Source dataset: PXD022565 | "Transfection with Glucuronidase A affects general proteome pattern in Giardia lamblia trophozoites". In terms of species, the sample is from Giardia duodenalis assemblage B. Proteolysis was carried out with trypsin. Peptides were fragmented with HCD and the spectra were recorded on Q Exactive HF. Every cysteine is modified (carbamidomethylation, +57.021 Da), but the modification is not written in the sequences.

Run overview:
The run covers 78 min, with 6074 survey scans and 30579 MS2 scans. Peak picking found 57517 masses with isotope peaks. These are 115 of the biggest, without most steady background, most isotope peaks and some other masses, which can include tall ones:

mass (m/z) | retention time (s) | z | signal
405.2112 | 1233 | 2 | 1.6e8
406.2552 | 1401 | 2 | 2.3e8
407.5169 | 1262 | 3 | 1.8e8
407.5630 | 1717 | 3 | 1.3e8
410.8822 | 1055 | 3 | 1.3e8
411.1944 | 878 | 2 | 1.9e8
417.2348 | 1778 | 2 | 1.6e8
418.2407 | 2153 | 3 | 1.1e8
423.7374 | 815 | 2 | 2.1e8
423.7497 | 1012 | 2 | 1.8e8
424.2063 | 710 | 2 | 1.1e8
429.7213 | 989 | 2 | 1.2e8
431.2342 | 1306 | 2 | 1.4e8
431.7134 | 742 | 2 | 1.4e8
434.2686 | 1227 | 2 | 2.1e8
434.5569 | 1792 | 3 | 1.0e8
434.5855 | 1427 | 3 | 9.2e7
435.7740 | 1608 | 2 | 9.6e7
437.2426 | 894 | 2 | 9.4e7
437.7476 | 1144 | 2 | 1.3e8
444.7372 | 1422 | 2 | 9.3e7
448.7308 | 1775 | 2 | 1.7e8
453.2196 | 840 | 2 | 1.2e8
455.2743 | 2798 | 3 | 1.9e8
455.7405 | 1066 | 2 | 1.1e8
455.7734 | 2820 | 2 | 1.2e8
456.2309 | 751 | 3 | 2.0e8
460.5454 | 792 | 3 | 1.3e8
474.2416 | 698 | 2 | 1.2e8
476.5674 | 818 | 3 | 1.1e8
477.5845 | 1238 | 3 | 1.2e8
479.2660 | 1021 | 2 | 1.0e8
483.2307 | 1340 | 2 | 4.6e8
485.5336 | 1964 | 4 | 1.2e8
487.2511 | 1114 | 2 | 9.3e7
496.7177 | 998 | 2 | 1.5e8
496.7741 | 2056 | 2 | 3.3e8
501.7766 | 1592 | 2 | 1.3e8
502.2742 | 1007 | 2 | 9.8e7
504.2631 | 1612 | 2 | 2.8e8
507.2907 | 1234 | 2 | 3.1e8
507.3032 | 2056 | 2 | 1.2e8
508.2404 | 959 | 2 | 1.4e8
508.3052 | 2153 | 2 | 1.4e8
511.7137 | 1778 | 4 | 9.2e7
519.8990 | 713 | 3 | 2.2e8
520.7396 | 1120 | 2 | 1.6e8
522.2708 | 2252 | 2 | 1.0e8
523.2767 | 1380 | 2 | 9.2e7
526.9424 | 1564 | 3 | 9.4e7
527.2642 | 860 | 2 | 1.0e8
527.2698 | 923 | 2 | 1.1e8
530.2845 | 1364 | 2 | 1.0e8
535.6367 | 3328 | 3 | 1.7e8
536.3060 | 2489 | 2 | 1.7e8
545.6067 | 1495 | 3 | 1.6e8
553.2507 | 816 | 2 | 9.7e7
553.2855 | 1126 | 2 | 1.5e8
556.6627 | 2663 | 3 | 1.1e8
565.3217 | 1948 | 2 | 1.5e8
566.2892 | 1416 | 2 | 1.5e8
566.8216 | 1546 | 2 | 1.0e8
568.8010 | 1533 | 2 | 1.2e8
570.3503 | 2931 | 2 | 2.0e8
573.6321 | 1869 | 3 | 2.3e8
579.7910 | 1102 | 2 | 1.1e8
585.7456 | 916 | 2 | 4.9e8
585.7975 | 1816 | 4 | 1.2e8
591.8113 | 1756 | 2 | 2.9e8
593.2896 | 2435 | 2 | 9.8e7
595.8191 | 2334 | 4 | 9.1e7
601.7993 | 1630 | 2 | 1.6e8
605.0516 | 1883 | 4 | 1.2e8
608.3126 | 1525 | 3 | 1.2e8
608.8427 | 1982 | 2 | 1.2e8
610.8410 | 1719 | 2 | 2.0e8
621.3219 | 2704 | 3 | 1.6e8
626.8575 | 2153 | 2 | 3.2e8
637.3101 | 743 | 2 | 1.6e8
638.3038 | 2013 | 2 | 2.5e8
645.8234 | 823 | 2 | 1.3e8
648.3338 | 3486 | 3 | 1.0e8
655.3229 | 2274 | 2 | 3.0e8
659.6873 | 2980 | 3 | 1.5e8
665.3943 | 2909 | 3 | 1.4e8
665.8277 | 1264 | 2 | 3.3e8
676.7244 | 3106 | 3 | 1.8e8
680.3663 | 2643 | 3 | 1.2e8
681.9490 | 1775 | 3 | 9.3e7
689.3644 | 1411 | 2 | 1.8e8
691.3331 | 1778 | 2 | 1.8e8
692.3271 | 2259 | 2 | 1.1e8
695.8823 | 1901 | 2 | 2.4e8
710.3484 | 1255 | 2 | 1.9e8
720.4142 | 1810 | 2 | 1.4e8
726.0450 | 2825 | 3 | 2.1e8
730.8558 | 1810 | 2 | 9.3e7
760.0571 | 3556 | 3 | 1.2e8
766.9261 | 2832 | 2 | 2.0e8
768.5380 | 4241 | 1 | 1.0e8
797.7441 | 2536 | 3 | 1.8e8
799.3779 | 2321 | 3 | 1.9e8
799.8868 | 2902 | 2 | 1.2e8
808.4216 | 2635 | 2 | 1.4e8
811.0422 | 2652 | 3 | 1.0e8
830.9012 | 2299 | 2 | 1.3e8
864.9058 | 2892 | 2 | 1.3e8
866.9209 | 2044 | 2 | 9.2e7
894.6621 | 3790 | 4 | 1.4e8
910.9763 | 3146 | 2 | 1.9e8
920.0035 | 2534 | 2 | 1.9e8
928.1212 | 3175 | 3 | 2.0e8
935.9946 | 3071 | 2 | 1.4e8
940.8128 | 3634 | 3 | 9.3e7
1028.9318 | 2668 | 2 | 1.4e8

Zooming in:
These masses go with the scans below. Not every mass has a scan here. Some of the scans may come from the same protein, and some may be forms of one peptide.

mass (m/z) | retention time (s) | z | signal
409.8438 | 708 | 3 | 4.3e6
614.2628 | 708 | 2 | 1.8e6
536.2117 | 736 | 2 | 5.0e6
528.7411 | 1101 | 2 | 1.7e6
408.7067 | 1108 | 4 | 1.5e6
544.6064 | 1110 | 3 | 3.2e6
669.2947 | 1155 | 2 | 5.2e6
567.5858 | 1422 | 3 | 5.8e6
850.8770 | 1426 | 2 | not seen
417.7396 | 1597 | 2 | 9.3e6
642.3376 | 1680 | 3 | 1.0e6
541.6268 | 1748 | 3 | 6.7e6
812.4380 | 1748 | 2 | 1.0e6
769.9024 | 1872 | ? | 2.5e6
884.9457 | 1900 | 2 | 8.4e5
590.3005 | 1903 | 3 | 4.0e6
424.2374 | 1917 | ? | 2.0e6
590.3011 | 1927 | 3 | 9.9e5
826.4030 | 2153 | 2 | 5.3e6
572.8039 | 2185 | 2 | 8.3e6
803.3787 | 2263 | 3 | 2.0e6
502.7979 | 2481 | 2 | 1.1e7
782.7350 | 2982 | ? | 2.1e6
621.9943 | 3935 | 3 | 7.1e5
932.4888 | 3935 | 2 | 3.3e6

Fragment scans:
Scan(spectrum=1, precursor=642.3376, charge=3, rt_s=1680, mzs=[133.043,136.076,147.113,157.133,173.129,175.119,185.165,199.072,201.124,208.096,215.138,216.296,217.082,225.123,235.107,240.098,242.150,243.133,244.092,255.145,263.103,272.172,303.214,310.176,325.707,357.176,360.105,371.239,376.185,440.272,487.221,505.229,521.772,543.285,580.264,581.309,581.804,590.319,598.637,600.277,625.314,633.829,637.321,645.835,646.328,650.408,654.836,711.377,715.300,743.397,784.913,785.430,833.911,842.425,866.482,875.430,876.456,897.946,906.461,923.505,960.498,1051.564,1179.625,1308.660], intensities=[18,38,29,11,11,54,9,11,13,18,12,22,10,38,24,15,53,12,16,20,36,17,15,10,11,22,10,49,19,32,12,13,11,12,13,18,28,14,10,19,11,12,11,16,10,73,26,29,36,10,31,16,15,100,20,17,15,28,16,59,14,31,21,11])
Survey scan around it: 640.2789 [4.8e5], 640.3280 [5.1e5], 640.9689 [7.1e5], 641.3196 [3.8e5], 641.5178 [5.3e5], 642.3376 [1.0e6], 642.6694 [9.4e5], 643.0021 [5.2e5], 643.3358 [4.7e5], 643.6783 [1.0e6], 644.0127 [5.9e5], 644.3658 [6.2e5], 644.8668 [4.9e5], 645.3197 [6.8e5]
Ranking:
1. LQDFLEQQGSEPIHKR [90%]
Peak assignments: y14++ = 842.425; y5 = 650.408; y8 = 923.505; y1 = 175.119; b2 = 242.150; b2-NH3 = 225.123; DF internal = 263.103; y3 = 440.272; y13++ = 784.913; y9 = 1051.564; y12++ = 711.377; y10-NH3++ = 581.804; y15-NH3++ = 897.946; y11++ = 654.836; DF-CO internal = 235.107; b3 = 357.176; y10 = 1179.625; y7 = 866.482; DFL internal = 376.185; y10-H2O++ = 581.309; QD internal = 244.092; y15++ = 906.461; y11-H2O++ = 645.835; y14-NH3++ = 833.911; y2 = 303.214; y10++ = 590.319; DFLE internal = 505.229; LE internal = 243.133; LE-CO internal = 215.138; b4-NH3 = 487.221; SE-H2O internal = 199.072; y5++ = 325.707; y11 = 1308.660; y11-NH3++ = 646.328; SE internal = 217.082

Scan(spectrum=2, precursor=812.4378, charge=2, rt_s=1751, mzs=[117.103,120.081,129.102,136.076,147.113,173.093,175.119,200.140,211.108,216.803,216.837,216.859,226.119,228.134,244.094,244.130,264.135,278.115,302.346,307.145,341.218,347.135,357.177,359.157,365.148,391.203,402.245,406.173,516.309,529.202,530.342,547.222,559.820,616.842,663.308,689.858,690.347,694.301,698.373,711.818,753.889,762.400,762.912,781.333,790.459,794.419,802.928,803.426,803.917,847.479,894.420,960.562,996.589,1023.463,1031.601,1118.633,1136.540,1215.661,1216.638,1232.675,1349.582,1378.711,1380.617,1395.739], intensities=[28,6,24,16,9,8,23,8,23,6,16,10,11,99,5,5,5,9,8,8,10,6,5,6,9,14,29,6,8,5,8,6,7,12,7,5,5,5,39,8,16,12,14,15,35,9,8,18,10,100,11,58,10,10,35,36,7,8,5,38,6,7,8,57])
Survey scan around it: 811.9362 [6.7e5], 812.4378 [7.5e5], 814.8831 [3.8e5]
Ranking:
1. VQYNSALGPYKGGLR with an M+1 precursor [99%]
Peak assignments: y8 = 847.479; b2 = 228.134; y9 = 960.562; y13 = 1395.739; y13++ = 698.373; y12 = 1232.675; y11 = 1118.633; y7 = 790.459; y10 = 1031.601; y4 = 402.245; b2-NH3 = 211.108; y1 = 175.119; precursor-NH3++ = 803.426; y14-NH3++ = 753.889; immonium Y = 136.076; y14++ = 762.400; y12++ = 616.842; YNS internal = 365.148; YN internal = 278.115; precursor-H2O++ = 802.928; y10++ = 516.309; a2 = 200.140; y5 = 530.342; y13-NH3 = 1378.711; b6 = 663.308; y11++ = 559.820; QYN internal = 406.173; YNS-H2O internal = 347.135; y13-NH3++ = 689.858

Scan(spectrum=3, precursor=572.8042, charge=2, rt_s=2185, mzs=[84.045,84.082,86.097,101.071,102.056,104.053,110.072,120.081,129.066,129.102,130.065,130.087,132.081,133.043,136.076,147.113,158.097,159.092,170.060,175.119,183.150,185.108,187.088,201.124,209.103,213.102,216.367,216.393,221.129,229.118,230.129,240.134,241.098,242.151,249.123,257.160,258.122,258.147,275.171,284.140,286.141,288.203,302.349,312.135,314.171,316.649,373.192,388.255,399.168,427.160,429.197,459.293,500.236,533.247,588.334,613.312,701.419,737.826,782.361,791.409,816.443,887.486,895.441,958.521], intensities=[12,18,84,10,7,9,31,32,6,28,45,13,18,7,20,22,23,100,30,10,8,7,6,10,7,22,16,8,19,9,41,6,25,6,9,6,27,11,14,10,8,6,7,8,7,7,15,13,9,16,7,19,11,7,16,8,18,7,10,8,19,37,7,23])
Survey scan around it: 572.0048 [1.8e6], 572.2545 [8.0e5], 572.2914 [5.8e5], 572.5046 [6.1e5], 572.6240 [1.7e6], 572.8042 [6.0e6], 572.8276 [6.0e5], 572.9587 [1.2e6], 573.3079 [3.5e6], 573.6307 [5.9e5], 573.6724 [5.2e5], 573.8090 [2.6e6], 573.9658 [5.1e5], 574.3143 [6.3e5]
Ranking:
1. WAADLEALQK [99%]
Peak assignments: immonium W = 159.092; immonium L/I = 86.097; a2 = 230.129; y8 = 887.486; y1-H2O = 129.102; b2 = 258.122; y9 = 958.521; y1 = 147.113; y7 = 816.443; y4 = 459.293; y6 = 701.419; immonium K-NH3 = 84.082; y5 = 588.334; y2 = 275.171; y3 = 388.255; y1-NH3 = 130.087; immonium E-H2O = 84.045; y2-NH3 = 258.147; DL-CO internal = 201.124; immonium Q = 101.071; DL internal = 229.118; ADLE internal = 429.197; LEA internal = 314.171; immonium E = 102.056; y2-H2O = 257.160; LQ internal = 242.151

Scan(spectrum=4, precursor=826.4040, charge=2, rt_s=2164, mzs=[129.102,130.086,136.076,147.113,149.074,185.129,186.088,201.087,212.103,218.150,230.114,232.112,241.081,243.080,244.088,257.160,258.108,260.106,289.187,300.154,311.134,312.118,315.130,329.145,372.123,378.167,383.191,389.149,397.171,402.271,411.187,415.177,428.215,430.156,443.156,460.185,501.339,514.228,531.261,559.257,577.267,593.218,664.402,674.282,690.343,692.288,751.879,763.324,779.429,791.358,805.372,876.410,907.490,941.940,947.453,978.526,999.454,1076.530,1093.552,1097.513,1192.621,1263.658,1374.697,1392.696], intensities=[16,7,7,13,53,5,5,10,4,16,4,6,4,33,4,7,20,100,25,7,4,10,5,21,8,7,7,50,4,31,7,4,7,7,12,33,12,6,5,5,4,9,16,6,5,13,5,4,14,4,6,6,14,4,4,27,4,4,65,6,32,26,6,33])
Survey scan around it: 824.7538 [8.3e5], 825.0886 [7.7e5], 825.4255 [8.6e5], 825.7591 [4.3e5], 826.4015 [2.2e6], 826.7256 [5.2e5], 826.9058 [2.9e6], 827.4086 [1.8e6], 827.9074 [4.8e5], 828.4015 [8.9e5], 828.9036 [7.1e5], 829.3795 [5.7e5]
Ranking:
1. MQEAVDAQDYVLAAK [99%]
Peak assignments: b2 = 260.106; y10 = 1093.552; b3 = 389.149; y13 = 1392.696; b4 = 460.185; b2-NH3 = 243.080; y11 = 1192.621; y4 = 402.271; y9 = 978.526; y12 = 1263.658; y3 = 289.187; QEA internal = 329.145; QE internal = 258.108; y2 = 218.150; y6 = 664.402; y1-H2O = 129.102; y7 = 779.429; y8 = 907.490; y1 = 147.113; y5 = 501.339; b4-NH3 = 443.156; EA internal = 201.087; b3-NH3 = 372.123; EAV internal = 300.154; DAQD internal = 430.156; immonium Y = 136.076; DYV internal = 378.167; y1-NH3 = 130.086; QEAV internal = 428.215; a2 = 232.112; b6 = 674.282; y13-H2O = 1374.697; a5 = 531.261; DAQ internal = 315.130; b5 = 559.257; y14-H2O++ = 751.879; LA internal = 185.129; y10-NH3 = 1076.530; QE-CO internal = 230.114; QEA-H2O internal = 311.134

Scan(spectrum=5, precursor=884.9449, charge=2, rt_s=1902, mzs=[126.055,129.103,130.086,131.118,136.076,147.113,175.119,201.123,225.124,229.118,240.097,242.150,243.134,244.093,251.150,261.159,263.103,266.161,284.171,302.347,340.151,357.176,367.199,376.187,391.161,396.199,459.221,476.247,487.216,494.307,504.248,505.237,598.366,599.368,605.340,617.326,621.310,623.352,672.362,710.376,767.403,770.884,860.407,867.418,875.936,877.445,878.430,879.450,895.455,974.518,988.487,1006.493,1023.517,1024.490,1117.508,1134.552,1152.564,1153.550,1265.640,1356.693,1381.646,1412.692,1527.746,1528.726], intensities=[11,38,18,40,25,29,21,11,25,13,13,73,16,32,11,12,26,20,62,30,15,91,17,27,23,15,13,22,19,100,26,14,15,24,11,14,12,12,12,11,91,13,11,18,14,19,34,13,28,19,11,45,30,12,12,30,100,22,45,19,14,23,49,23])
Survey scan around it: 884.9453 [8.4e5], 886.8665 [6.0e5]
Against scan 1, the neutral mass is about 156.12 Da lighter. Shared peaks include scan 1's b2 and b3. Moved by the same mass: that scan's y7 to 710.376 (y6 here), y8 to 767.403 (y7 here), y9 to 895.455 (y8 here), y10 to 1023.517 (y9 here), y11 to 1152.564 (y10 here).
Ranking:
1. LQDFLEQQGSEPIHK [99%]
Peak assignments: y4 = 494.307; y10 = 1152.564; b3 = 357.176; y7 = 767.403; b2 = 242.150; y2 = 284.171; y13 = 1527.746; y9-NH3 = 1006.493; y11 = 1265.640; y1-H2O = 129.103; y8-NH3 = 878.430; QD internal = 244.093; y10-H2O = 1134.552; y9 = 1023.517; y1 = 147.113; y8 = 895.455; DFL internal = 376.187; DF internal = 263.103; b4 = 504.248; b2-NH3 = 225.124; y12 = 1412.692; QDF internal = 391.161; a4 = 476.247; y2-H2O = 266.161; b4-NH3 = 487.216; y8-H2O = 877.445; y1-NH3 = 130.086; LE internal = 243.134; b3-NH3 = 340.151; precursor-H2O++ = 875.936; b5 = 617.326; y5 = 623.352; FL internal = 261.159; IH internal = 251.150; y5-H2O = 605.340; y6 = 710.376

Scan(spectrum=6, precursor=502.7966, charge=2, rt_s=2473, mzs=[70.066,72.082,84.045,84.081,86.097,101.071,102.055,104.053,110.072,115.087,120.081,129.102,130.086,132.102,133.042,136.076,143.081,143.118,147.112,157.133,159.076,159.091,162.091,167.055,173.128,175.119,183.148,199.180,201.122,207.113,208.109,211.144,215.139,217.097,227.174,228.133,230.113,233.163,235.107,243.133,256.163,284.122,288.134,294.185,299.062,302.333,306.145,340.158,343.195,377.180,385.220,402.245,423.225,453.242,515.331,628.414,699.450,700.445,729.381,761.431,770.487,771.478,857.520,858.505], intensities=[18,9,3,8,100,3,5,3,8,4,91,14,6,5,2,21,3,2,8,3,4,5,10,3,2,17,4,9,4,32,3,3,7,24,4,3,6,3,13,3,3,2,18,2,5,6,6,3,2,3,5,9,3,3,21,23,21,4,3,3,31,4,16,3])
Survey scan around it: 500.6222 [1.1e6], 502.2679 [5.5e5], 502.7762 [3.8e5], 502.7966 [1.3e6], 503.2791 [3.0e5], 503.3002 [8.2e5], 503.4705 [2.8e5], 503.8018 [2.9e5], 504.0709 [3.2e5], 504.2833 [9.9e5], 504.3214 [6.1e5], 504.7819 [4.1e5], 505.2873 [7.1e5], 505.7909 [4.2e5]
Ranking:
1. FSAALLNLR [99%]
Peak assignments: immonium L/I = 86.097; immonium F = 120.081; a2 = 207.113; y7 = 770.487; b2-H2O = 217.097; y5 = 628.414; y4 = 515.331; y6 = 699.450; b3-H2O = 288.134; y1 = 175.119; y8 = 857.520; b2 = 235.107; LL-CO internal = 199.180; y3 = 402.245; b3 = 306.145; SAA internal = 230.113; y3-NH3 = 385.220; AA-CO internal = 115.087; SA internal = 159.076; LL internal = 227.174; AA internal = 143.081; LN internal = 228.133; b4 = 377.180; AAL internal = 256.163; SAAL internal = 343.195

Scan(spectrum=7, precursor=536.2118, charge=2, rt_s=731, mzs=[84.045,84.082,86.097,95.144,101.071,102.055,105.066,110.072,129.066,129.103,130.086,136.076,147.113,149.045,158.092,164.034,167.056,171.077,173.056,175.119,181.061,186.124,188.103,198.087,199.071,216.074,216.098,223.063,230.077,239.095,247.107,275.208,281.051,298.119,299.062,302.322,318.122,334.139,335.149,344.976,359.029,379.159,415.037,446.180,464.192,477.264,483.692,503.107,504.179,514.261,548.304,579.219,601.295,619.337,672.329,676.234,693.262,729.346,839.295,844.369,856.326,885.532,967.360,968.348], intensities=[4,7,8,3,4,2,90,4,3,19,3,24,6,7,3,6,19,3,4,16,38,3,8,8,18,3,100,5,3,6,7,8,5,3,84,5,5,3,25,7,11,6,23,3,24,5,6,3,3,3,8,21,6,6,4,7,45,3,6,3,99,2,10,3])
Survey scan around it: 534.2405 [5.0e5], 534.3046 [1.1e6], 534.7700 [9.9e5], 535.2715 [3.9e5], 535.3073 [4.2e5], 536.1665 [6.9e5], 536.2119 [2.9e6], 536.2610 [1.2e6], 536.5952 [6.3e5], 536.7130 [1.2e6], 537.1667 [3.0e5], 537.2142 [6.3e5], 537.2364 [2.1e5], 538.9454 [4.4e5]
Ranking:
1. SQYNDECR [99%]
Peak assignments: b2 = 216.098; y6 = 856.326; y5 = 693.262; y2 = 335.149; y3 = 464.192; immonium Y = 136.076; y4 = 579.219; b2-NH3 = 199.071; y1 = 175.119; y7-NH3 = 967.360; a2 = 188.103; b2-H2O = 198.087; y5-NH3 = 676.234; y7-H2O++ = 483.692; y6-NH3 = 839.295; b3 = 379.159; y2-NH3 = 318.122; immonium E-H2O = 84.045; immonium Q = 101.071; ND internal = 230.077; y1-NH3 = 158.092; y3-H2O = 446.180; immonium E = 102.055
Further peaks fit a co-eluting peptide: ERLDSAGDGSAASDKK, charge 3, m/z 536.26; its peaks: y1 = 147.113; y2 = 275.208; y4 = 477.264; b4 = 514.261; y5 = 548.304; b5 = 601.295; y6 = 619.337; b6 = 672.329

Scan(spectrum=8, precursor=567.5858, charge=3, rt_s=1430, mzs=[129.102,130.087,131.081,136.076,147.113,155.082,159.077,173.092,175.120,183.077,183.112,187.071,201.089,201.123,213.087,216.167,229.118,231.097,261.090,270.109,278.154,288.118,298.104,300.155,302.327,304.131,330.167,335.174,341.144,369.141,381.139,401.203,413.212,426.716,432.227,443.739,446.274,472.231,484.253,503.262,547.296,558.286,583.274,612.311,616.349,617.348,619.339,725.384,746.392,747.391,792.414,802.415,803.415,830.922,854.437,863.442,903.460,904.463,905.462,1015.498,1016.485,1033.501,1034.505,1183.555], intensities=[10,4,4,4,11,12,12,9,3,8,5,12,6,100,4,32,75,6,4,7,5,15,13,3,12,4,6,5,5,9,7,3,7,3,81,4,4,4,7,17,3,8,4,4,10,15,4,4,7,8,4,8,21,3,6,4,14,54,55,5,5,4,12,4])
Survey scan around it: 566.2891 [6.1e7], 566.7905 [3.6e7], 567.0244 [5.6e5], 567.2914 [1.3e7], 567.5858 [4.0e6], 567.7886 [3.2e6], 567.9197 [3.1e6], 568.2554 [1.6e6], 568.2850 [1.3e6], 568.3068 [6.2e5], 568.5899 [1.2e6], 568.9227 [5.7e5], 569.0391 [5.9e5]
Ranking:
1. EADAMEAEEIQAHEK [90%]
Peak assignments: a3 = 288.118; b3-H2O = 298.104; y1 = 147.113; y1-H2O = 129.102; b4-H2O = 369.141; a2 = 173.092; b2-H2O = 183.077; y3 = 413.212; y4 = 484.253; b2 = 201.089; y7 = 854.437; y5 = 612.311; y10 = 1183.555; y1-NH3 = 130.087; y6 = 725.384; y10-H2O++ = 583.274
Further peaks fit a co-eluting peptide: VETGELAPGMK, charge 2, m/z 566.29; its peaks: b2 = 229.118; y2 = 278.154; b3 = 330.167; y3 = 335.174; y4 = 432.227; y5 = 503.262; y6 = 616.349; y8 = 802.415; y9 = 903.460

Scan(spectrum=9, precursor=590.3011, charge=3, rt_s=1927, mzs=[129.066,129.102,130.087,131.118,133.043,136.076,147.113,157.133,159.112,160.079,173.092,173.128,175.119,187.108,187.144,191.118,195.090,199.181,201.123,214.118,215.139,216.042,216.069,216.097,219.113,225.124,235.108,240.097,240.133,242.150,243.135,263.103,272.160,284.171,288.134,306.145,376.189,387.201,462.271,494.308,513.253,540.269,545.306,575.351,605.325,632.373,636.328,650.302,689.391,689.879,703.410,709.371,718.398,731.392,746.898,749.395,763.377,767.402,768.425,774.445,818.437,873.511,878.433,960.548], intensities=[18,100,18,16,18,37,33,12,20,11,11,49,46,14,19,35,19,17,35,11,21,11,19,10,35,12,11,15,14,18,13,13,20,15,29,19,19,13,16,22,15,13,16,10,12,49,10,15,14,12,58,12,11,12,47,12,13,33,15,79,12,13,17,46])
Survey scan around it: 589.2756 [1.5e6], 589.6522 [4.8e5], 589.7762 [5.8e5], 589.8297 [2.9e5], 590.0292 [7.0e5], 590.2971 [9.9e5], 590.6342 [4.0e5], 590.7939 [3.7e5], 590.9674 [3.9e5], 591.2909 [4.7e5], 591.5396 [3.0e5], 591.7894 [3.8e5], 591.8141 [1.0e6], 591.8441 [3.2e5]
The same neutral mass as scan 5, at another charge and at about the same time. Shared peaks include scan 5's b2, y1, y2, y4 and y7.
Ranking:
1. LQDFLEQQGSEPIHK [90%]
Peak assignments: y1-H2O = 129.102; y7 = 767.402; y1 = 147.113; y4 = 494.308; y1-NH3 = 130.087; b2 = 242.150; y8-NH3 = 878.433; y2 = 284.171; y7-H2O = 749.395; b2-NH3 = 225.124

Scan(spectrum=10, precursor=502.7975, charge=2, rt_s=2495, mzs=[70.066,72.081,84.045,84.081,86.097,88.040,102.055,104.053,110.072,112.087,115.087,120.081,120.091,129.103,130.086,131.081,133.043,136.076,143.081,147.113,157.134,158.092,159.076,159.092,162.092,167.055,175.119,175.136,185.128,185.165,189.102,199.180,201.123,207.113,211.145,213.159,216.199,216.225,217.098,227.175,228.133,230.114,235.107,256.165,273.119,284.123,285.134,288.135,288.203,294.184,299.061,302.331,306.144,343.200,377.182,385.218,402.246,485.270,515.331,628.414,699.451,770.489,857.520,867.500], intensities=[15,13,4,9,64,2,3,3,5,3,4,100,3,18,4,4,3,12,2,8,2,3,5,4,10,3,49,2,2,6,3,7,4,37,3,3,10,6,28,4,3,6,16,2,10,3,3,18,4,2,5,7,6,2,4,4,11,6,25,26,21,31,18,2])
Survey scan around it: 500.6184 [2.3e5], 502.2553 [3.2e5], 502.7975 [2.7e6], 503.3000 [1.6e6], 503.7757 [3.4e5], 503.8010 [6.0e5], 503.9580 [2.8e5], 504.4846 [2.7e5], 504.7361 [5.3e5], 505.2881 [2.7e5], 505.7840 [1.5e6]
Same precursor as scan 6 and at about the same time. The peaks in common include that scan's b4, y1, y3, y4, y5, y6, y7 and y8.
Ranking:
1. FSAALLNLR [99%]
Peak assignments: immonium F = 120.081; immonium L/I = 86.097; y1 = 175.119; a2 = 207.113; y7 = 770.489; b2-H2O = 217.098; y5 = 628.414; y4 = 515.331; y6 = 699.451; b3-H2O = 288.135; y8 = 857.520; b2 = 235.107; y3 = 402.246; LL-CO internal = 199.180; b3 = 306.144; SAA internal = 230.114; SA internal = 159.076; y3-NH3 = 385.218; LL internal = 227.175; y2 = 288.203; b4 = 377.182; AA-CO internal = 115.087; SA-CO internal = 131.081; y1-NH3 = 158.092; immonium R-NH3 = 112.087; LN internal = 228.133; AA internal = 143.081; SAAL internal = 343.200; AAL internal = 256.165; AL-CO internal = 157.134; AL internal = 185.128

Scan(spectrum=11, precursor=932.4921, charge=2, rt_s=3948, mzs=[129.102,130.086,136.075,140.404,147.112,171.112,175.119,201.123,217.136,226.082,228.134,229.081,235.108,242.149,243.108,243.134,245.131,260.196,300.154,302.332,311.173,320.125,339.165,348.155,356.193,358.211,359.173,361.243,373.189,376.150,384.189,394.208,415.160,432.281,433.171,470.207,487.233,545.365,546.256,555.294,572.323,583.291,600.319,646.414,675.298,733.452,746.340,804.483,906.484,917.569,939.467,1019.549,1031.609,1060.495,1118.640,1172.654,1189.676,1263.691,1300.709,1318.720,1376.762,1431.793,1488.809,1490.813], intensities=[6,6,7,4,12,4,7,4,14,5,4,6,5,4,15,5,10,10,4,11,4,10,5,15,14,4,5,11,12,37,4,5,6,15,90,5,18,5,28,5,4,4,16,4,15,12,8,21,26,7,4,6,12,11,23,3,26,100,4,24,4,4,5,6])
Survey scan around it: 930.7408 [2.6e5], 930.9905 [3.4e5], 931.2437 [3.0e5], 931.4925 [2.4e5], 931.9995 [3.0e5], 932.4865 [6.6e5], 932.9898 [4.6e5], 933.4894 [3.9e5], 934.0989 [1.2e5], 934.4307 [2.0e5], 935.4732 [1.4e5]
Ranking:
1. (+42.01)-ADFGLEASNIASTIATLK [99%]
Peak assignments: b4 = 433.171; b3 = 376.150; b5 = 546.256; y12 = 1189.676; y13 = 1318.720; y11 = 1118.640; y8 = 804.483; b6 = 675.298; a3 = 348.155; y4 = 432.281; y1 = 147.112; y10 = 1031.609; y7 = 733.452; b10 = 1060.495; y3 = 361.243; DFG internal = 320.125; y2 = 260.196; b7 = 746.340; y9 = 917.569; y1-NH3 = 130.086; b2 = 229.081; y1-H2O = 129.102; b4-H2O = 415.160; y5 = 545.365; LE internal = 243.134; GL internal = 171.112; GLE internal = 300.154; y6 = 646.414; NI internal = 228.134; y13-H2O = 1300.709; y14 = 1431.793; y12-NH3 = 1172.654

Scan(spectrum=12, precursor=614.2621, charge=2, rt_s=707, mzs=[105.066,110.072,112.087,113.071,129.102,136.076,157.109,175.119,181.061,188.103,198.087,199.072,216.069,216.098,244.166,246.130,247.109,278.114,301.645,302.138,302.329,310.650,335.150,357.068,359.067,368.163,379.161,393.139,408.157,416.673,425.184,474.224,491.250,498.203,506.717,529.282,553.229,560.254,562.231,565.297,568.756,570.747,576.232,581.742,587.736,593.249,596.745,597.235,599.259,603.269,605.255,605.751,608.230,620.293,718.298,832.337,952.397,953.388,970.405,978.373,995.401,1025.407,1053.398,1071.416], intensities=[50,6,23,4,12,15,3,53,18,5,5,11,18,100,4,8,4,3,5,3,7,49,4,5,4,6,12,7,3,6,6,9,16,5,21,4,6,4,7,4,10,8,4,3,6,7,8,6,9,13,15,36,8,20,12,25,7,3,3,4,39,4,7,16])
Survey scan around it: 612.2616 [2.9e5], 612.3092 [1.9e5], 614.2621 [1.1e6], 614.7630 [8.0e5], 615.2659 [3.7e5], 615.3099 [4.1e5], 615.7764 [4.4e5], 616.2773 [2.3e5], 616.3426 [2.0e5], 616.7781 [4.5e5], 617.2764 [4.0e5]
Relative to scan 7, the neutral mass is about 156.10 Da heavier. The peaks in common include scan 7's b2, b3 and y1. Moved by the same mass: that scan's y2 to 491.250 (y3 here), y3 to 620.293 (y4 here).
Ranking:
1. SQYNDECRR [99%]
Peak assignments: b2 = 216.098; y1 = 175.119; y4++ = 310.650; y7-NH3 = 995.401; precursor-NH3++ = 605.751; y6-NH3 = 832.337; immonium R-NH3 = 112.087; y7++ = 506.717; y4 = 620.293; y3 = 491.250; precursor-H2O++ = 605.255; immonium Y = 136.076; y4-NH3 = 603.269; y5-NH3 = 718.298; b3 = 379.161; b2-NH3 = 199.072; y3-NH3 = 474.224; b5 = 608.230; y8++ = 570.747; YND internal = 393.139; y8-NH3++ = 562.231; b8 = 1053.398; y5++ = 368.163; y6-NH3++ = 416.673; y6++ = 425.184; y7-NH3++ = 498.203; y4-H2O++ = 301.645; a2 = 188.103; b2-H2O = 198.087; a8 = 1025.407; y4-NH3++ = 302.138; y1-H2O = 157.109; YN internal = 278.114

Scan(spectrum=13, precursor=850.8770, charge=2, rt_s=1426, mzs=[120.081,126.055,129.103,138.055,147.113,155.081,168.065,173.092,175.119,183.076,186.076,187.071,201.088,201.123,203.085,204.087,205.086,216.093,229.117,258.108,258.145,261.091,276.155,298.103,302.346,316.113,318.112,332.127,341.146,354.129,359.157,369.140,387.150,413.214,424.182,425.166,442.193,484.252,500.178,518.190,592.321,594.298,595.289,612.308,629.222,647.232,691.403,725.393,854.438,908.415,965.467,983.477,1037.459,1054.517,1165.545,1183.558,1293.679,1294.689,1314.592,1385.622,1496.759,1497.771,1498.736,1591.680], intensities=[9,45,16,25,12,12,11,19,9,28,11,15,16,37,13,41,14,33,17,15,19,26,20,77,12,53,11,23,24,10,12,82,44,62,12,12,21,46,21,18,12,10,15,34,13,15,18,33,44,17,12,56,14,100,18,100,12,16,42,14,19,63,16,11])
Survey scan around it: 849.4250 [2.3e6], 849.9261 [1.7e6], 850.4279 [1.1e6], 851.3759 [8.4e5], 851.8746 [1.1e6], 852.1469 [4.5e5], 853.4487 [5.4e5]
Same neutral mass as scan 8, in a different charge state and at about the same time. The peaks in common include that scan's b2, y1, y3, y4, y5, y6, y7 and y10.
Ranking:
1. EADAMEAEEIQAHEK [99%]
Peak assignments: y10 = 1183.558; y9 = 1054.517; b4-H2O = 369.140; b3-H2O = 298.103; y3 = 413.214; y8 = 983.477; b3 = 316.113; y4 = 484.252; y7 = 854.438; b4 = 387.150; y11 = 1314.592; y5 = 612.308; y6 = 725.393; b2-H2O = 183.076; ME internal = 261.091; AME internal = 332.127; b5-H2O = 500.178; y2 = 276.155; a2 = 173.092; y2-H2O = 258.145; y10-H2O = 1165.545; b5 = 518.190; y1-H2O = 129.103; b2 = 201.088; AD internal = 187.071; b6 = 647.232; ADA internal = 258.108; y5-NH3 = 595.289; y12 = 1385.622; b6-H2O = 629.222; AM internal = 203.085; a4 = 359.157; y1 = 147.113; y8-H2O = 965.467; DAM internal = 318.112; y5-H2O = 594.298

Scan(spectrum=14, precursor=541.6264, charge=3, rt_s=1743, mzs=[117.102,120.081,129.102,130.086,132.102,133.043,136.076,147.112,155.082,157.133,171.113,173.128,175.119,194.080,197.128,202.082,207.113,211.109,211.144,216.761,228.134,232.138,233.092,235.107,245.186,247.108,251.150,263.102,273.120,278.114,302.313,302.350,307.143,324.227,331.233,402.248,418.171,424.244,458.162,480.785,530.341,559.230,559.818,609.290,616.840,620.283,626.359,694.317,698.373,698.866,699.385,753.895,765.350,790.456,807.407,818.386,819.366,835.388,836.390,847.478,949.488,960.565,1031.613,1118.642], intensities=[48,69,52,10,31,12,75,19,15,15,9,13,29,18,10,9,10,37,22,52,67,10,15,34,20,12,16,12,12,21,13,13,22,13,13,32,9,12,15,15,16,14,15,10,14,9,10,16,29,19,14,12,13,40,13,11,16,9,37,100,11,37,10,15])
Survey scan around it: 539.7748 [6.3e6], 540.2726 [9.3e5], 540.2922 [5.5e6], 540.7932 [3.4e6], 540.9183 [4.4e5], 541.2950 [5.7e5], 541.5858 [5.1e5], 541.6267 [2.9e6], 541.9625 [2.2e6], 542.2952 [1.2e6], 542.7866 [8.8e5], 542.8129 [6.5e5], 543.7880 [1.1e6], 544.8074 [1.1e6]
Ranking:
1. VQYNSALGPYKGGLR [99%]
Peak assignments: y8 = 847.478; immonium Y = 136.076; b2 = 228.134; y7 = 790.456; b2-NH3 = 211.109; y9 = 960.565; y4 = 402.248; y1 = 175.119; y13++ = 698.373; y5 = 530.341; y11++ = 559.818; y11 = 1118.642; y9++ = 480.785; y12++ = 616.840; y8++ = 424.244; NSA internal = 273.120; y14-NH3++ = 753.895

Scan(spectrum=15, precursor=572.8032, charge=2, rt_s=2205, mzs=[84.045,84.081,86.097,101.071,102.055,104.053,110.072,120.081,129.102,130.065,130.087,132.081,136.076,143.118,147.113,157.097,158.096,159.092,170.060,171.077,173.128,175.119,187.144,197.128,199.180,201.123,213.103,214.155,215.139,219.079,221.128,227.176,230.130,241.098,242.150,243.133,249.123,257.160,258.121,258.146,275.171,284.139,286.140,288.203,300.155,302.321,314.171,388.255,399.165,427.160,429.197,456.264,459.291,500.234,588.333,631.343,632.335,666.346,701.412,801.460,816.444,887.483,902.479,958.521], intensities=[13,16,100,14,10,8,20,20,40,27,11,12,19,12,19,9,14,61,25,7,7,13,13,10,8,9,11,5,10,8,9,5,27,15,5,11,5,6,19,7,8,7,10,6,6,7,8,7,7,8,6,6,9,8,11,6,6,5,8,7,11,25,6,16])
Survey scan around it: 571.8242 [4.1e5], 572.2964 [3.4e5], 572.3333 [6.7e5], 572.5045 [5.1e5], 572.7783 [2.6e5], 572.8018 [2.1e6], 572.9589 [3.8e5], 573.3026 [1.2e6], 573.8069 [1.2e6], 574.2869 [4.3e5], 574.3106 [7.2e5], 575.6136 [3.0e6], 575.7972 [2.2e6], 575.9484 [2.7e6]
Same precursor as scan 3 and at about the same time. Recurring here: scan 3's y2, y3, y4, y5, y6, y7, y8 and y9.
Ranking:
1. WAADLEALQK [99%]
Peak assignments: immonium L/I = 86.097; immonium W = 159.092; y1-H2O = 129.102; a2 = 230.130; y8 = 887.483; y1 = 147.113; b2 = 258.121; immonium K-NH3 = 84.081; y9 = 958.521; immonium Q = 101.071; immonium E-H2O = 84.045; y1-NH3 = 130.087; y7 = 816.444; y5 = 588.333; immonium E = 102.055; y4 = 459.291; y2 = 275.171; y6 = 701.412; LEA internal = 314.171; y3 = 388.255; y2-NH3 = 258.146; ADL internal = 300.155; y2-H2O = 257.160; ADLE internal = 429.197

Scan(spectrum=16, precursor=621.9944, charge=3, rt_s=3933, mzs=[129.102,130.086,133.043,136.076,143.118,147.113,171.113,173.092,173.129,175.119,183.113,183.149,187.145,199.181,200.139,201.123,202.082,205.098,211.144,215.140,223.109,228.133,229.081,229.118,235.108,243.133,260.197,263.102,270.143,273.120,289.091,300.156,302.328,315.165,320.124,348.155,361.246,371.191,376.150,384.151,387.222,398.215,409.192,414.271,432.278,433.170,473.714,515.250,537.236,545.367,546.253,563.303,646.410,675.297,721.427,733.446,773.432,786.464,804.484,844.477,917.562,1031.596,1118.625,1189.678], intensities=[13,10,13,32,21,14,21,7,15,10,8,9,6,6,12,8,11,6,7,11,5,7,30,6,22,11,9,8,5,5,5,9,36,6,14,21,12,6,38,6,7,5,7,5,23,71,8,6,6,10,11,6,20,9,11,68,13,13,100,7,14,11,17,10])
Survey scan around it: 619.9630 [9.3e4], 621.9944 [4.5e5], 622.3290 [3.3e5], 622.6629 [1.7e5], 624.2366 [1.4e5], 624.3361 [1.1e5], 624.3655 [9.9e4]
The same neutral mass as scan 11, in a different charge state and at about the same time. Recurring here: that scan's y5, y6, y7, y8, y9, y10, y11 and y12.
Ranking:
1. (+42.01)-ADFGLEASNIASTIATLK [99%]
Peak assignments: y8 = 804.484; b4 = 433.170; y7 = 733.446; b3 = 376.150; b2 = 229.081; y4 = 432.278; DF-CO internal = 235.108; a3 = 348.155; GL-CO internal = 143.118; GL internal = 171.113; y6 = 646.410; y11 = 1118.625; y1 = 147.113; DFG internal = 320.124; y9 = 917.562; y1-H2O = 129.102; y8-H2O = 786.464; y3 = 361.246; NI-CO internal = 200.139; SN internal = 202.082; b5 = 546.253; LE internal = 243.133; TI internal = 215.140; y10 = 1031.596; y5 = 545.367; y12 = 1189.678; y1-NH3 = 130.086; y2 = 260.197; b6 = 675.297; GLE internal = 300.156; DF internal = 263.102; AT internal = 173.092; NI internal = 228.133; TIAT internal = 387.222; TI-CO internal = 187.145; GLEA internal = 371.191; SNI internal = 315.165; FG internal = 205.098; y4-H2O = 414.271; ASN internal = 273.120

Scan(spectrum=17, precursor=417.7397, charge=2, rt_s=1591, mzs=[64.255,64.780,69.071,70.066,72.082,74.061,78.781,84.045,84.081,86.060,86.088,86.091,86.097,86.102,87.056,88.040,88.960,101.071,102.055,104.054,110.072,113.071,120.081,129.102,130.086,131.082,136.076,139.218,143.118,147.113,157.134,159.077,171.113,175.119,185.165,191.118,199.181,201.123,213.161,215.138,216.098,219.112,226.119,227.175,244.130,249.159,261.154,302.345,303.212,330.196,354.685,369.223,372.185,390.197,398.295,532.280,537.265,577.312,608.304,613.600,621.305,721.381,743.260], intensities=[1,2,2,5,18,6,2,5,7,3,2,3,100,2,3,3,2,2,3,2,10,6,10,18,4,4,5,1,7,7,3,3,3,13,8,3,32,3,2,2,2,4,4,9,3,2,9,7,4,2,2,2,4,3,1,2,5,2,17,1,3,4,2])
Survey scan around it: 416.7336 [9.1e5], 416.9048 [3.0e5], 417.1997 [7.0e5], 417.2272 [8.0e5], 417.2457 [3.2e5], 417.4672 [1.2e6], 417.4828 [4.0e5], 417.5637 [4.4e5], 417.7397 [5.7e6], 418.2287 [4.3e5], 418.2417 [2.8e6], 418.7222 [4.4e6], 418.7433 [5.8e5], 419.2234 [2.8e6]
Ranking:
1. LLAFENK [99%]
Peak assignments: immonium L/I = 86.097; a2 = 199.181; y1-H2O = 129.102; y5 = 608.304; immonium F = 120.081; b2 = 227.175; y2 = 261.154; y1 = 147.113; immonium K-NH3 = 84.081; immonium E-H2O = 84.045; y4 = 537.265; y3-H2O = 372.185; AF internal = 219.112; y1-NH3 = 130.086; y6 = 721.381; y2-NH3 = 244.130; immonium E = 102.055; AF-CO internal = 191.118; y3 = 390.197; immonium N = 87.056

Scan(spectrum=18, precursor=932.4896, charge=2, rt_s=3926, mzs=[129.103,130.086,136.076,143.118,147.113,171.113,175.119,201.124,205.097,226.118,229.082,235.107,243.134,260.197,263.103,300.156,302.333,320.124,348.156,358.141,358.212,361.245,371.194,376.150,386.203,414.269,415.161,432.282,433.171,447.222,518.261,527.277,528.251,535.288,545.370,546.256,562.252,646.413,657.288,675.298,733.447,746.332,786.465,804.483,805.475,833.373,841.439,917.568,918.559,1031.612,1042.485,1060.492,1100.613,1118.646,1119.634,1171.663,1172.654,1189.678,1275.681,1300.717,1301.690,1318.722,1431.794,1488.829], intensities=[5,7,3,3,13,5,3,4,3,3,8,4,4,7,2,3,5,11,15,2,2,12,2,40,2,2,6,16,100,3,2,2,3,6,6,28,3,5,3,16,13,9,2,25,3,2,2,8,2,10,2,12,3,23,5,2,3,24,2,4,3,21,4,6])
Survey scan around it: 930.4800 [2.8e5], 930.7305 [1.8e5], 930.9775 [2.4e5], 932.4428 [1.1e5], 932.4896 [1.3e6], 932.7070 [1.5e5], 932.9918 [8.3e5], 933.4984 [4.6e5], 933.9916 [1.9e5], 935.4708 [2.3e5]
Same neutral mass as scan 16, in a different charge state and at about the same time. Recurring here: scan 16's y5, y6, y7, y8, y9, y10, y11 and y12.
Ranking:
1. (+42.01)-ADFGLEASNIASTIATLK [99%]
Peak assignments: b4 = 433.171; b3 = 376.150; b5 = 546.256; y8 = 804.483; y12 = 1189.678; y11 = 1118.646; y13 = 1318.722; b6 = 675.298; y4 = 432.282; a3 = 348.156; y1 = 147.113; y7 = 733.447; y3 = 361.245; b10 = 1060.492; DFG internal = 320.124; y10 = 1031.612; b7 = 746.332; b2 = 229.082; y9 = 917.568; y2 = 260.197; y1-NH3 = 130.086; y5 = 545.370; b4-H2O = 415.161; y15 = 1488.829; GL internal = 171.113; y6 = 646.413; y1-H2O = 129.103; LE internal = 243.134; y13-H2O = 1300.717; DF-CO internal = 235.107; y14 = 1431.794; FGLE internal = 447.222; FG internal = 205.097; b6-H2O = 657.288; GLE internal = 300.156; y12-NH3 = 1172.654; GL-CO internal = 143.118; y13-NH3 = 1301.690; b5-H2O = 528.251; y4-H2O = 414.269; ASNI internal = 386.203; DF internal = 263.103; y8-H2O = 786.465; b3-H2O = 358.141; a5 = 518.261; b8 = 833.373; GLEA internal = 371.194; y12-H2O = 1171.663; b10-H2O = 1042.485

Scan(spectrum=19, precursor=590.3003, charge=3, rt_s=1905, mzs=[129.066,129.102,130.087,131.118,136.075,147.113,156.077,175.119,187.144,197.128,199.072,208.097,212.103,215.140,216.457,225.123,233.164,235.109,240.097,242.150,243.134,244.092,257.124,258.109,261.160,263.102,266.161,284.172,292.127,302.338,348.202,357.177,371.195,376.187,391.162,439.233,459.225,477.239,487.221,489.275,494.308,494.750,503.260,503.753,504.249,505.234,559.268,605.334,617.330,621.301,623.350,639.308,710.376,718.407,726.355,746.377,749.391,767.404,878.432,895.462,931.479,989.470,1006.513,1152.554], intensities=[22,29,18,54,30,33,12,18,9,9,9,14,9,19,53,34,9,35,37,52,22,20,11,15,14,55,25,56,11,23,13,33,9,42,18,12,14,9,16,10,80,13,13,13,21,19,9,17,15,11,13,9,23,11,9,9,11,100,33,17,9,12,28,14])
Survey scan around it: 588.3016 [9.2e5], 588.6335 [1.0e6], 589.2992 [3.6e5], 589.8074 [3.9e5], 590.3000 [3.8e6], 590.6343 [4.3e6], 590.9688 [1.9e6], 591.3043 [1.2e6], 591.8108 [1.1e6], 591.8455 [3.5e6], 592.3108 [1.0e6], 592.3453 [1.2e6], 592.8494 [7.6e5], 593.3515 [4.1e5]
The same precursor as scan 9 and at about the same time. Shared peaks include scan 9's b2, y1, y2, y4 and y7.
Ranking:
1. LQDFLEQQGSEPIHK [99%]
Peak assignments: y7 = 767.404; y4 = 494.308; y2 = 284.172; DF internal = 263.102; b2 = 242.150; DFL internal = 376.187; EQ-H2O internal = 240.097; DF-CO internal = 235.109; b2-NH3 = 225.123; y8-NH3 = 878.432; y1 = 147.113; b3 = 357.177; y1-H2O = 129.102; y2-H2O = 266.161; y6 = 710.376; LE internal = 243.134; b4 = 504.249; QD internal = 244.092; LE-CO internal = 215.140; QDF internal = 391.162; y1-NH3 = 130.087; y5-H2O = 605.334; y8 = 895.462; b4-NH3 = 487.221; EQ internal = 258.109; b5 = 617.330; y10 = 1152.554; FL internal = 261.160; y9-NH3++ = 503.753; PIH internal = 348.202; y9-H2O++ = 503.260; y5 = 623.350; y8-H2O++ = 439.233; y7-H2O = 749.391; QQ internal = 257.124; LEQ internal = 371.195; FL-CO internal = 233.164; b6 = 746.377

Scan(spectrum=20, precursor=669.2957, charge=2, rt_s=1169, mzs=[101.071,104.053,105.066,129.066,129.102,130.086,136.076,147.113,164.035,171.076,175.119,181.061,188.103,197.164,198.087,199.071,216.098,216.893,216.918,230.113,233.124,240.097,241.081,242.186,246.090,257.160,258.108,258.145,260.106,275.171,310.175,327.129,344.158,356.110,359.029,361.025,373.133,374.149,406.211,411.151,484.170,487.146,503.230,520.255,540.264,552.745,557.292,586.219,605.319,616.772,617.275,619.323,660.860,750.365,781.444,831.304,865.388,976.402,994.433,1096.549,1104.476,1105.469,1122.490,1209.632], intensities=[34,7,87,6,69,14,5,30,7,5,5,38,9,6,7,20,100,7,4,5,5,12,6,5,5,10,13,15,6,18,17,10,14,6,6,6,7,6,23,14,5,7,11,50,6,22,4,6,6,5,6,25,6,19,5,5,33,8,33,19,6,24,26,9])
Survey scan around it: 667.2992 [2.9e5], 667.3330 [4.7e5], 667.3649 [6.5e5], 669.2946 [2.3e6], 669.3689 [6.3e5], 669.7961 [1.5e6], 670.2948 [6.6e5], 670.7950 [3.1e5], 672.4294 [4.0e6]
Ranking:
1. SQQEDMVNMQK [99%]
Peak assignments: b2 = 216.098; y1-H2O = 129.102; y4 = 520.255; immonium Q = 101.071; y8 = 994.433; y7 = 865.388; y1 = 147.113; y9 = 1122.490; y5 = 619.323; y9-NH3 = 1105.469; y3 = 406.211; y9-H2O++ = 552.745; b2-NH3 = 199.071; y6 = 750.365; y2 = 275.171; y2-NH3 = 258.145; b3 = 344.158; y1-NH3 = 130.086; QE internal = 258.108; QE-H2O internal = 240.097; y4-NH3 = 503.230; y2-H2O = 257.160; b3-NH3 = 327.129; a2 = 188.103; immonium M = 104.053; b2-H2O = 198.087; QED internal = 373.133; y9-H2O = 1104.476; NMQ internal = 374.149; y10-H2O++ 13C = 617.275; MQ internal = 260.106; y10-H2O++ = 616.772; QE-CO internal = 230.113; NM internal = 246.090

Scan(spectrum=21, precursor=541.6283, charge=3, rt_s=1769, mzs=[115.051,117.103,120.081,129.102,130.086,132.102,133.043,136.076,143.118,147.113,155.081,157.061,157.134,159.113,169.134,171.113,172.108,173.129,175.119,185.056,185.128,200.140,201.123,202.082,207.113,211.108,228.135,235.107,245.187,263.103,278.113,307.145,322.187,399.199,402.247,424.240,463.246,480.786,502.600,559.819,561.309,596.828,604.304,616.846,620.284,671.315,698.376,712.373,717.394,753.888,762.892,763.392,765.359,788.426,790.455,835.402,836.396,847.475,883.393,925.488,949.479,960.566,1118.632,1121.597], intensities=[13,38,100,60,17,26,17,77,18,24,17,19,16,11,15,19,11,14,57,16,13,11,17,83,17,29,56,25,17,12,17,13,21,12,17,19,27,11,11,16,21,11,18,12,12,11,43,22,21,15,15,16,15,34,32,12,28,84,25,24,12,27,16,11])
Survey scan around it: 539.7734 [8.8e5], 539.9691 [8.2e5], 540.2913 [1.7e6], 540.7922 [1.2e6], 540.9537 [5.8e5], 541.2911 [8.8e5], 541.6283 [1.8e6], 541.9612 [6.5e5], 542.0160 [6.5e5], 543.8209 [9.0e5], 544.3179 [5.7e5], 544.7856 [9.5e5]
The same precursor as scan 14 and at about the same time. Recurring here: that scan's y8, y8++, y9, y9++, y11, y11++, y12++ and y13++.
Ranking:
1. VQYNSALGPYKGGLR [99%]
Peak assignments: y8 = 847.475; immonium Y = 136.076; y1 = 175.119; b2 = 228.135; y13++ = 698.376; y7 = 790.455; b2-NH3 = 211.108; y9 = 960.566; y8++ = 424.240; y4 = 402.247; y11 = 1118.632; y11++ = 559.819; y14-NH3++ = 753.888; y12++ = 616.846; a2 = 200.140; y9++ = 480.786

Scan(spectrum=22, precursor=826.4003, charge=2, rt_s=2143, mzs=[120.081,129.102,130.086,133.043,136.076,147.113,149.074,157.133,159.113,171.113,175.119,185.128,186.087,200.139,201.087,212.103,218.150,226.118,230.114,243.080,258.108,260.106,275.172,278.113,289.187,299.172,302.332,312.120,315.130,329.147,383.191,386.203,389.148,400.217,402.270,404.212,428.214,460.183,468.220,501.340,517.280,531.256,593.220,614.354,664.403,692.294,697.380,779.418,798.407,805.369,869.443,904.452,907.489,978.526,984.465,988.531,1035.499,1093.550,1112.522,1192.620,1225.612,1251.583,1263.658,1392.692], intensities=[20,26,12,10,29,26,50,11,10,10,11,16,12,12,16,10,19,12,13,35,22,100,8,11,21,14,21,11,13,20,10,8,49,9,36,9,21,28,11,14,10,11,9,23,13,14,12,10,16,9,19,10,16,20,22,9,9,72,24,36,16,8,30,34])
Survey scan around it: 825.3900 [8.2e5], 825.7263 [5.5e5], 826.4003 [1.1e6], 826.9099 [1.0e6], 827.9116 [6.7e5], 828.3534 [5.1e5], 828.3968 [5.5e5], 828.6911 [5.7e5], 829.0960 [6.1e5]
Same precursor as scan 4 and at about the same time. Shared peaks include that scan's y5, y6, y8, y9, y10, y11, y12 and y13.
Ranking:
1. MQEAVDAQDYVLAAK [99%]
Peak assignments: b2 = 260.106; y10 = 1093.550; b3 = 389.148; y11 = 1192.620; y4 = 402.270; b2-NH3 = 243.080; y13 = 1392.692; y12 = 1263.658; immonium Y = 136.076; b4 = 460.183; y1 = 147.113; y1-H2O = 129.102; QE internal = 258.108; y3 = 289.187; y9 = 978.526; QEA internal = 329.147; y2 = 218.150; y8 = 907.489; EA internal = 201.087; LA internal = 185.128; y5 = 501.340; y6 = 664.403; QE-CO internal = 230.114; y1-NH3 = 130.086; y2-H2O = 200.139; LA-CO internal = 157.133; AV internal = 171.113
Further peaks fit a co-eluting peptide: GGAELLQDAGGHMGALR, charge 2, m/z 826.92; its peaks: y1 = 175.119; b3 = 186.087; b4 = 315.130; b5 = 428.214; y8 = 798.407; y9 = 869.443; y10 = 984.465; y11 = 1112.522; y12 = 1225.612

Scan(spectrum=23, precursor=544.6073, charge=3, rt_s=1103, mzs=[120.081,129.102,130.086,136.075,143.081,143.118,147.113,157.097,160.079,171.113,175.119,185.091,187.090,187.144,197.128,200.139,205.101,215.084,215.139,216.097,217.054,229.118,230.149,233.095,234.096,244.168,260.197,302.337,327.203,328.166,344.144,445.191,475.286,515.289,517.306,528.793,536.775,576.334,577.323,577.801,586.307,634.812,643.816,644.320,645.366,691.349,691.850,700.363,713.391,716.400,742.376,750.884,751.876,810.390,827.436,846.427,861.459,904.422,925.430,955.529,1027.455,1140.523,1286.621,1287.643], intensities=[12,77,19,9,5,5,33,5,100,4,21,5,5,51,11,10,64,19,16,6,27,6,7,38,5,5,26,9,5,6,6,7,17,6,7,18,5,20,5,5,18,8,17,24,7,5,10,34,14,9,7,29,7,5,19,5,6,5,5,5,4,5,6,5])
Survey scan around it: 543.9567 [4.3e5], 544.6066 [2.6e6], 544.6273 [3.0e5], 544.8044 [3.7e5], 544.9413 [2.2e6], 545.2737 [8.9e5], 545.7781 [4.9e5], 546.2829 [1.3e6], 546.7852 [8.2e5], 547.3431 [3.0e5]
Ranking:
1. MTLDDTKNHTSQLK [99%]
Peak assignments: y1-H2O = 129.102; a2 = 205.101; TL-CO internal = 187.144; b2 = 233.095; y12++ = 700.363; y1 = 147.113; y13++ = 750.884; y2 = 260.197; y11++ 13C = 644.320; y5 = 576.334; y7 = 827.436; y1-NH3 = 130.086; b2-H2O = 215.084; y10++ = 586.307; y9++ = 528.793; y4 = 475.286; y11++ = 643.816; TL internal = 215.139; y6 = 713.391; TL-H2O internal = 197.128; y12-NH3++ = 691.850; y11-H2O++ = 634.812; TK internal = 230.149; y13-NH3++ = 742.376; TLDD internal = 445.191; b3-H2O = 328.166; y11 = 1286.621; LD internal = 229.118; SQ internal = 216.097; LDD internal = 344.144; y8 = 955.529; y12-H2O++ = 691.349

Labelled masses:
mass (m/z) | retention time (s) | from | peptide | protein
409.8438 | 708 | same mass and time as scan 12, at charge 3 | SQYNDECRR | UVR domain-containing protein (A0A132NNK1)
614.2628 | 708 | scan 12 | SQYNDECRR | UVR domain-containing protein (A0A132NNK1)
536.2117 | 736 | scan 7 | SQYNDECR | UVR domain-containing protein (A0A132NNK1)
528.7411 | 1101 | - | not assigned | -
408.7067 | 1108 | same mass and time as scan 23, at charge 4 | MTLDDTKNHTSQLK | UVR domain-containing protein (A0A132NNK1)
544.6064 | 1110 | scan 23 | MTLDDTKNHTSQLK | UVR domain-containing protein (A0A132NNK1)
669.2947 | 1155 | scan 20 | SQQEDMVNMQK | UVR domain-containing protein (A0A132NNK1)
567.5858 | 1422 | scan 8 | EADAMEAEEIQAHEK | UVR domain-containing protein (A0A132NNK1)
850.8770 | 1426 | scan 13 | EADAMEAEEIQAHEK | UVR domain-containing protein (A0A132NNK1)
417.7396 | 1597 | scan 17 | LLAFENK | UVR domain-containing protein (A0A132NNK1)
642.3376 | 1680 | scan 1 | LQDFLEQQGSEPIHKR | UVR domain-containing protein (A0A132NNK1)
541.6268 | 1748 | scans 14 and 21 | VQYNSALGPYKGGLR | -
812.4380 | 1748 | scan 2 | VQYNSALGPYKGGLR with an M+1 precursor | -
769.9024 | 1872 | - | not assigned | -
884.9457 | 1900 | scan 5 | LQDFLEQQGSEPIHK | UVR domain-containing protein (A0A132NNK1)
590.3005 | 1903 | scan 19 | LQDFLEQQGSEPIHK | UVR domain-containing protein (A0A132NNK1)
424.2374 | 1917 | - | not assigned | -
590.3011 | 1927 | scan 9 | LQDFLEQQGSEPIHK | UVR domain-containing protein (A0A132NNK1)
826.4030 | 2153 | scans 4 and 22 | MQEAVDAQDYVLAAK | UVR domain-containing protein (A0A132NNK1)
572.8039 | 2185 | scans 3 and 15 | WAADLEALQK | UVR domain-containing protein (A0A132NNK1)
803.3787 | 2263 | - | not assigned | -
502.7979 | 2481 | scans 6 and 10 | FSAALLNLR | UVR domain-containing protein (A0A132NNK1)
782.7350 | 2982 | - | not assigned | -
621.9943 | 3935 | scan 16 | (+42.01)-ADFGLEASNIASTIATLK | UVR domain-containing protein (A0A132NNK1)
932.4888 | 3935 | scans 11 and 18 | (+42.01)-ADFGLEASNIASTIATLK | UVR domain-containing protein (A0A132NNK1)

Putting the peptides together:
- Scans 1, 3, 4, 5, 6, 7, 8, 9, 10, 11, 12, 13, 15, 16, 17, 18, 19, 20, 22 and 23: 12 peptides of UVR domain-containing protein (QR46_4358, A0A132NNK1). These scans cover residues 2-19, 22-36, 47-66, 86-92, 122-130, 151-181, 204-213 and 236-249 of its 367 residues.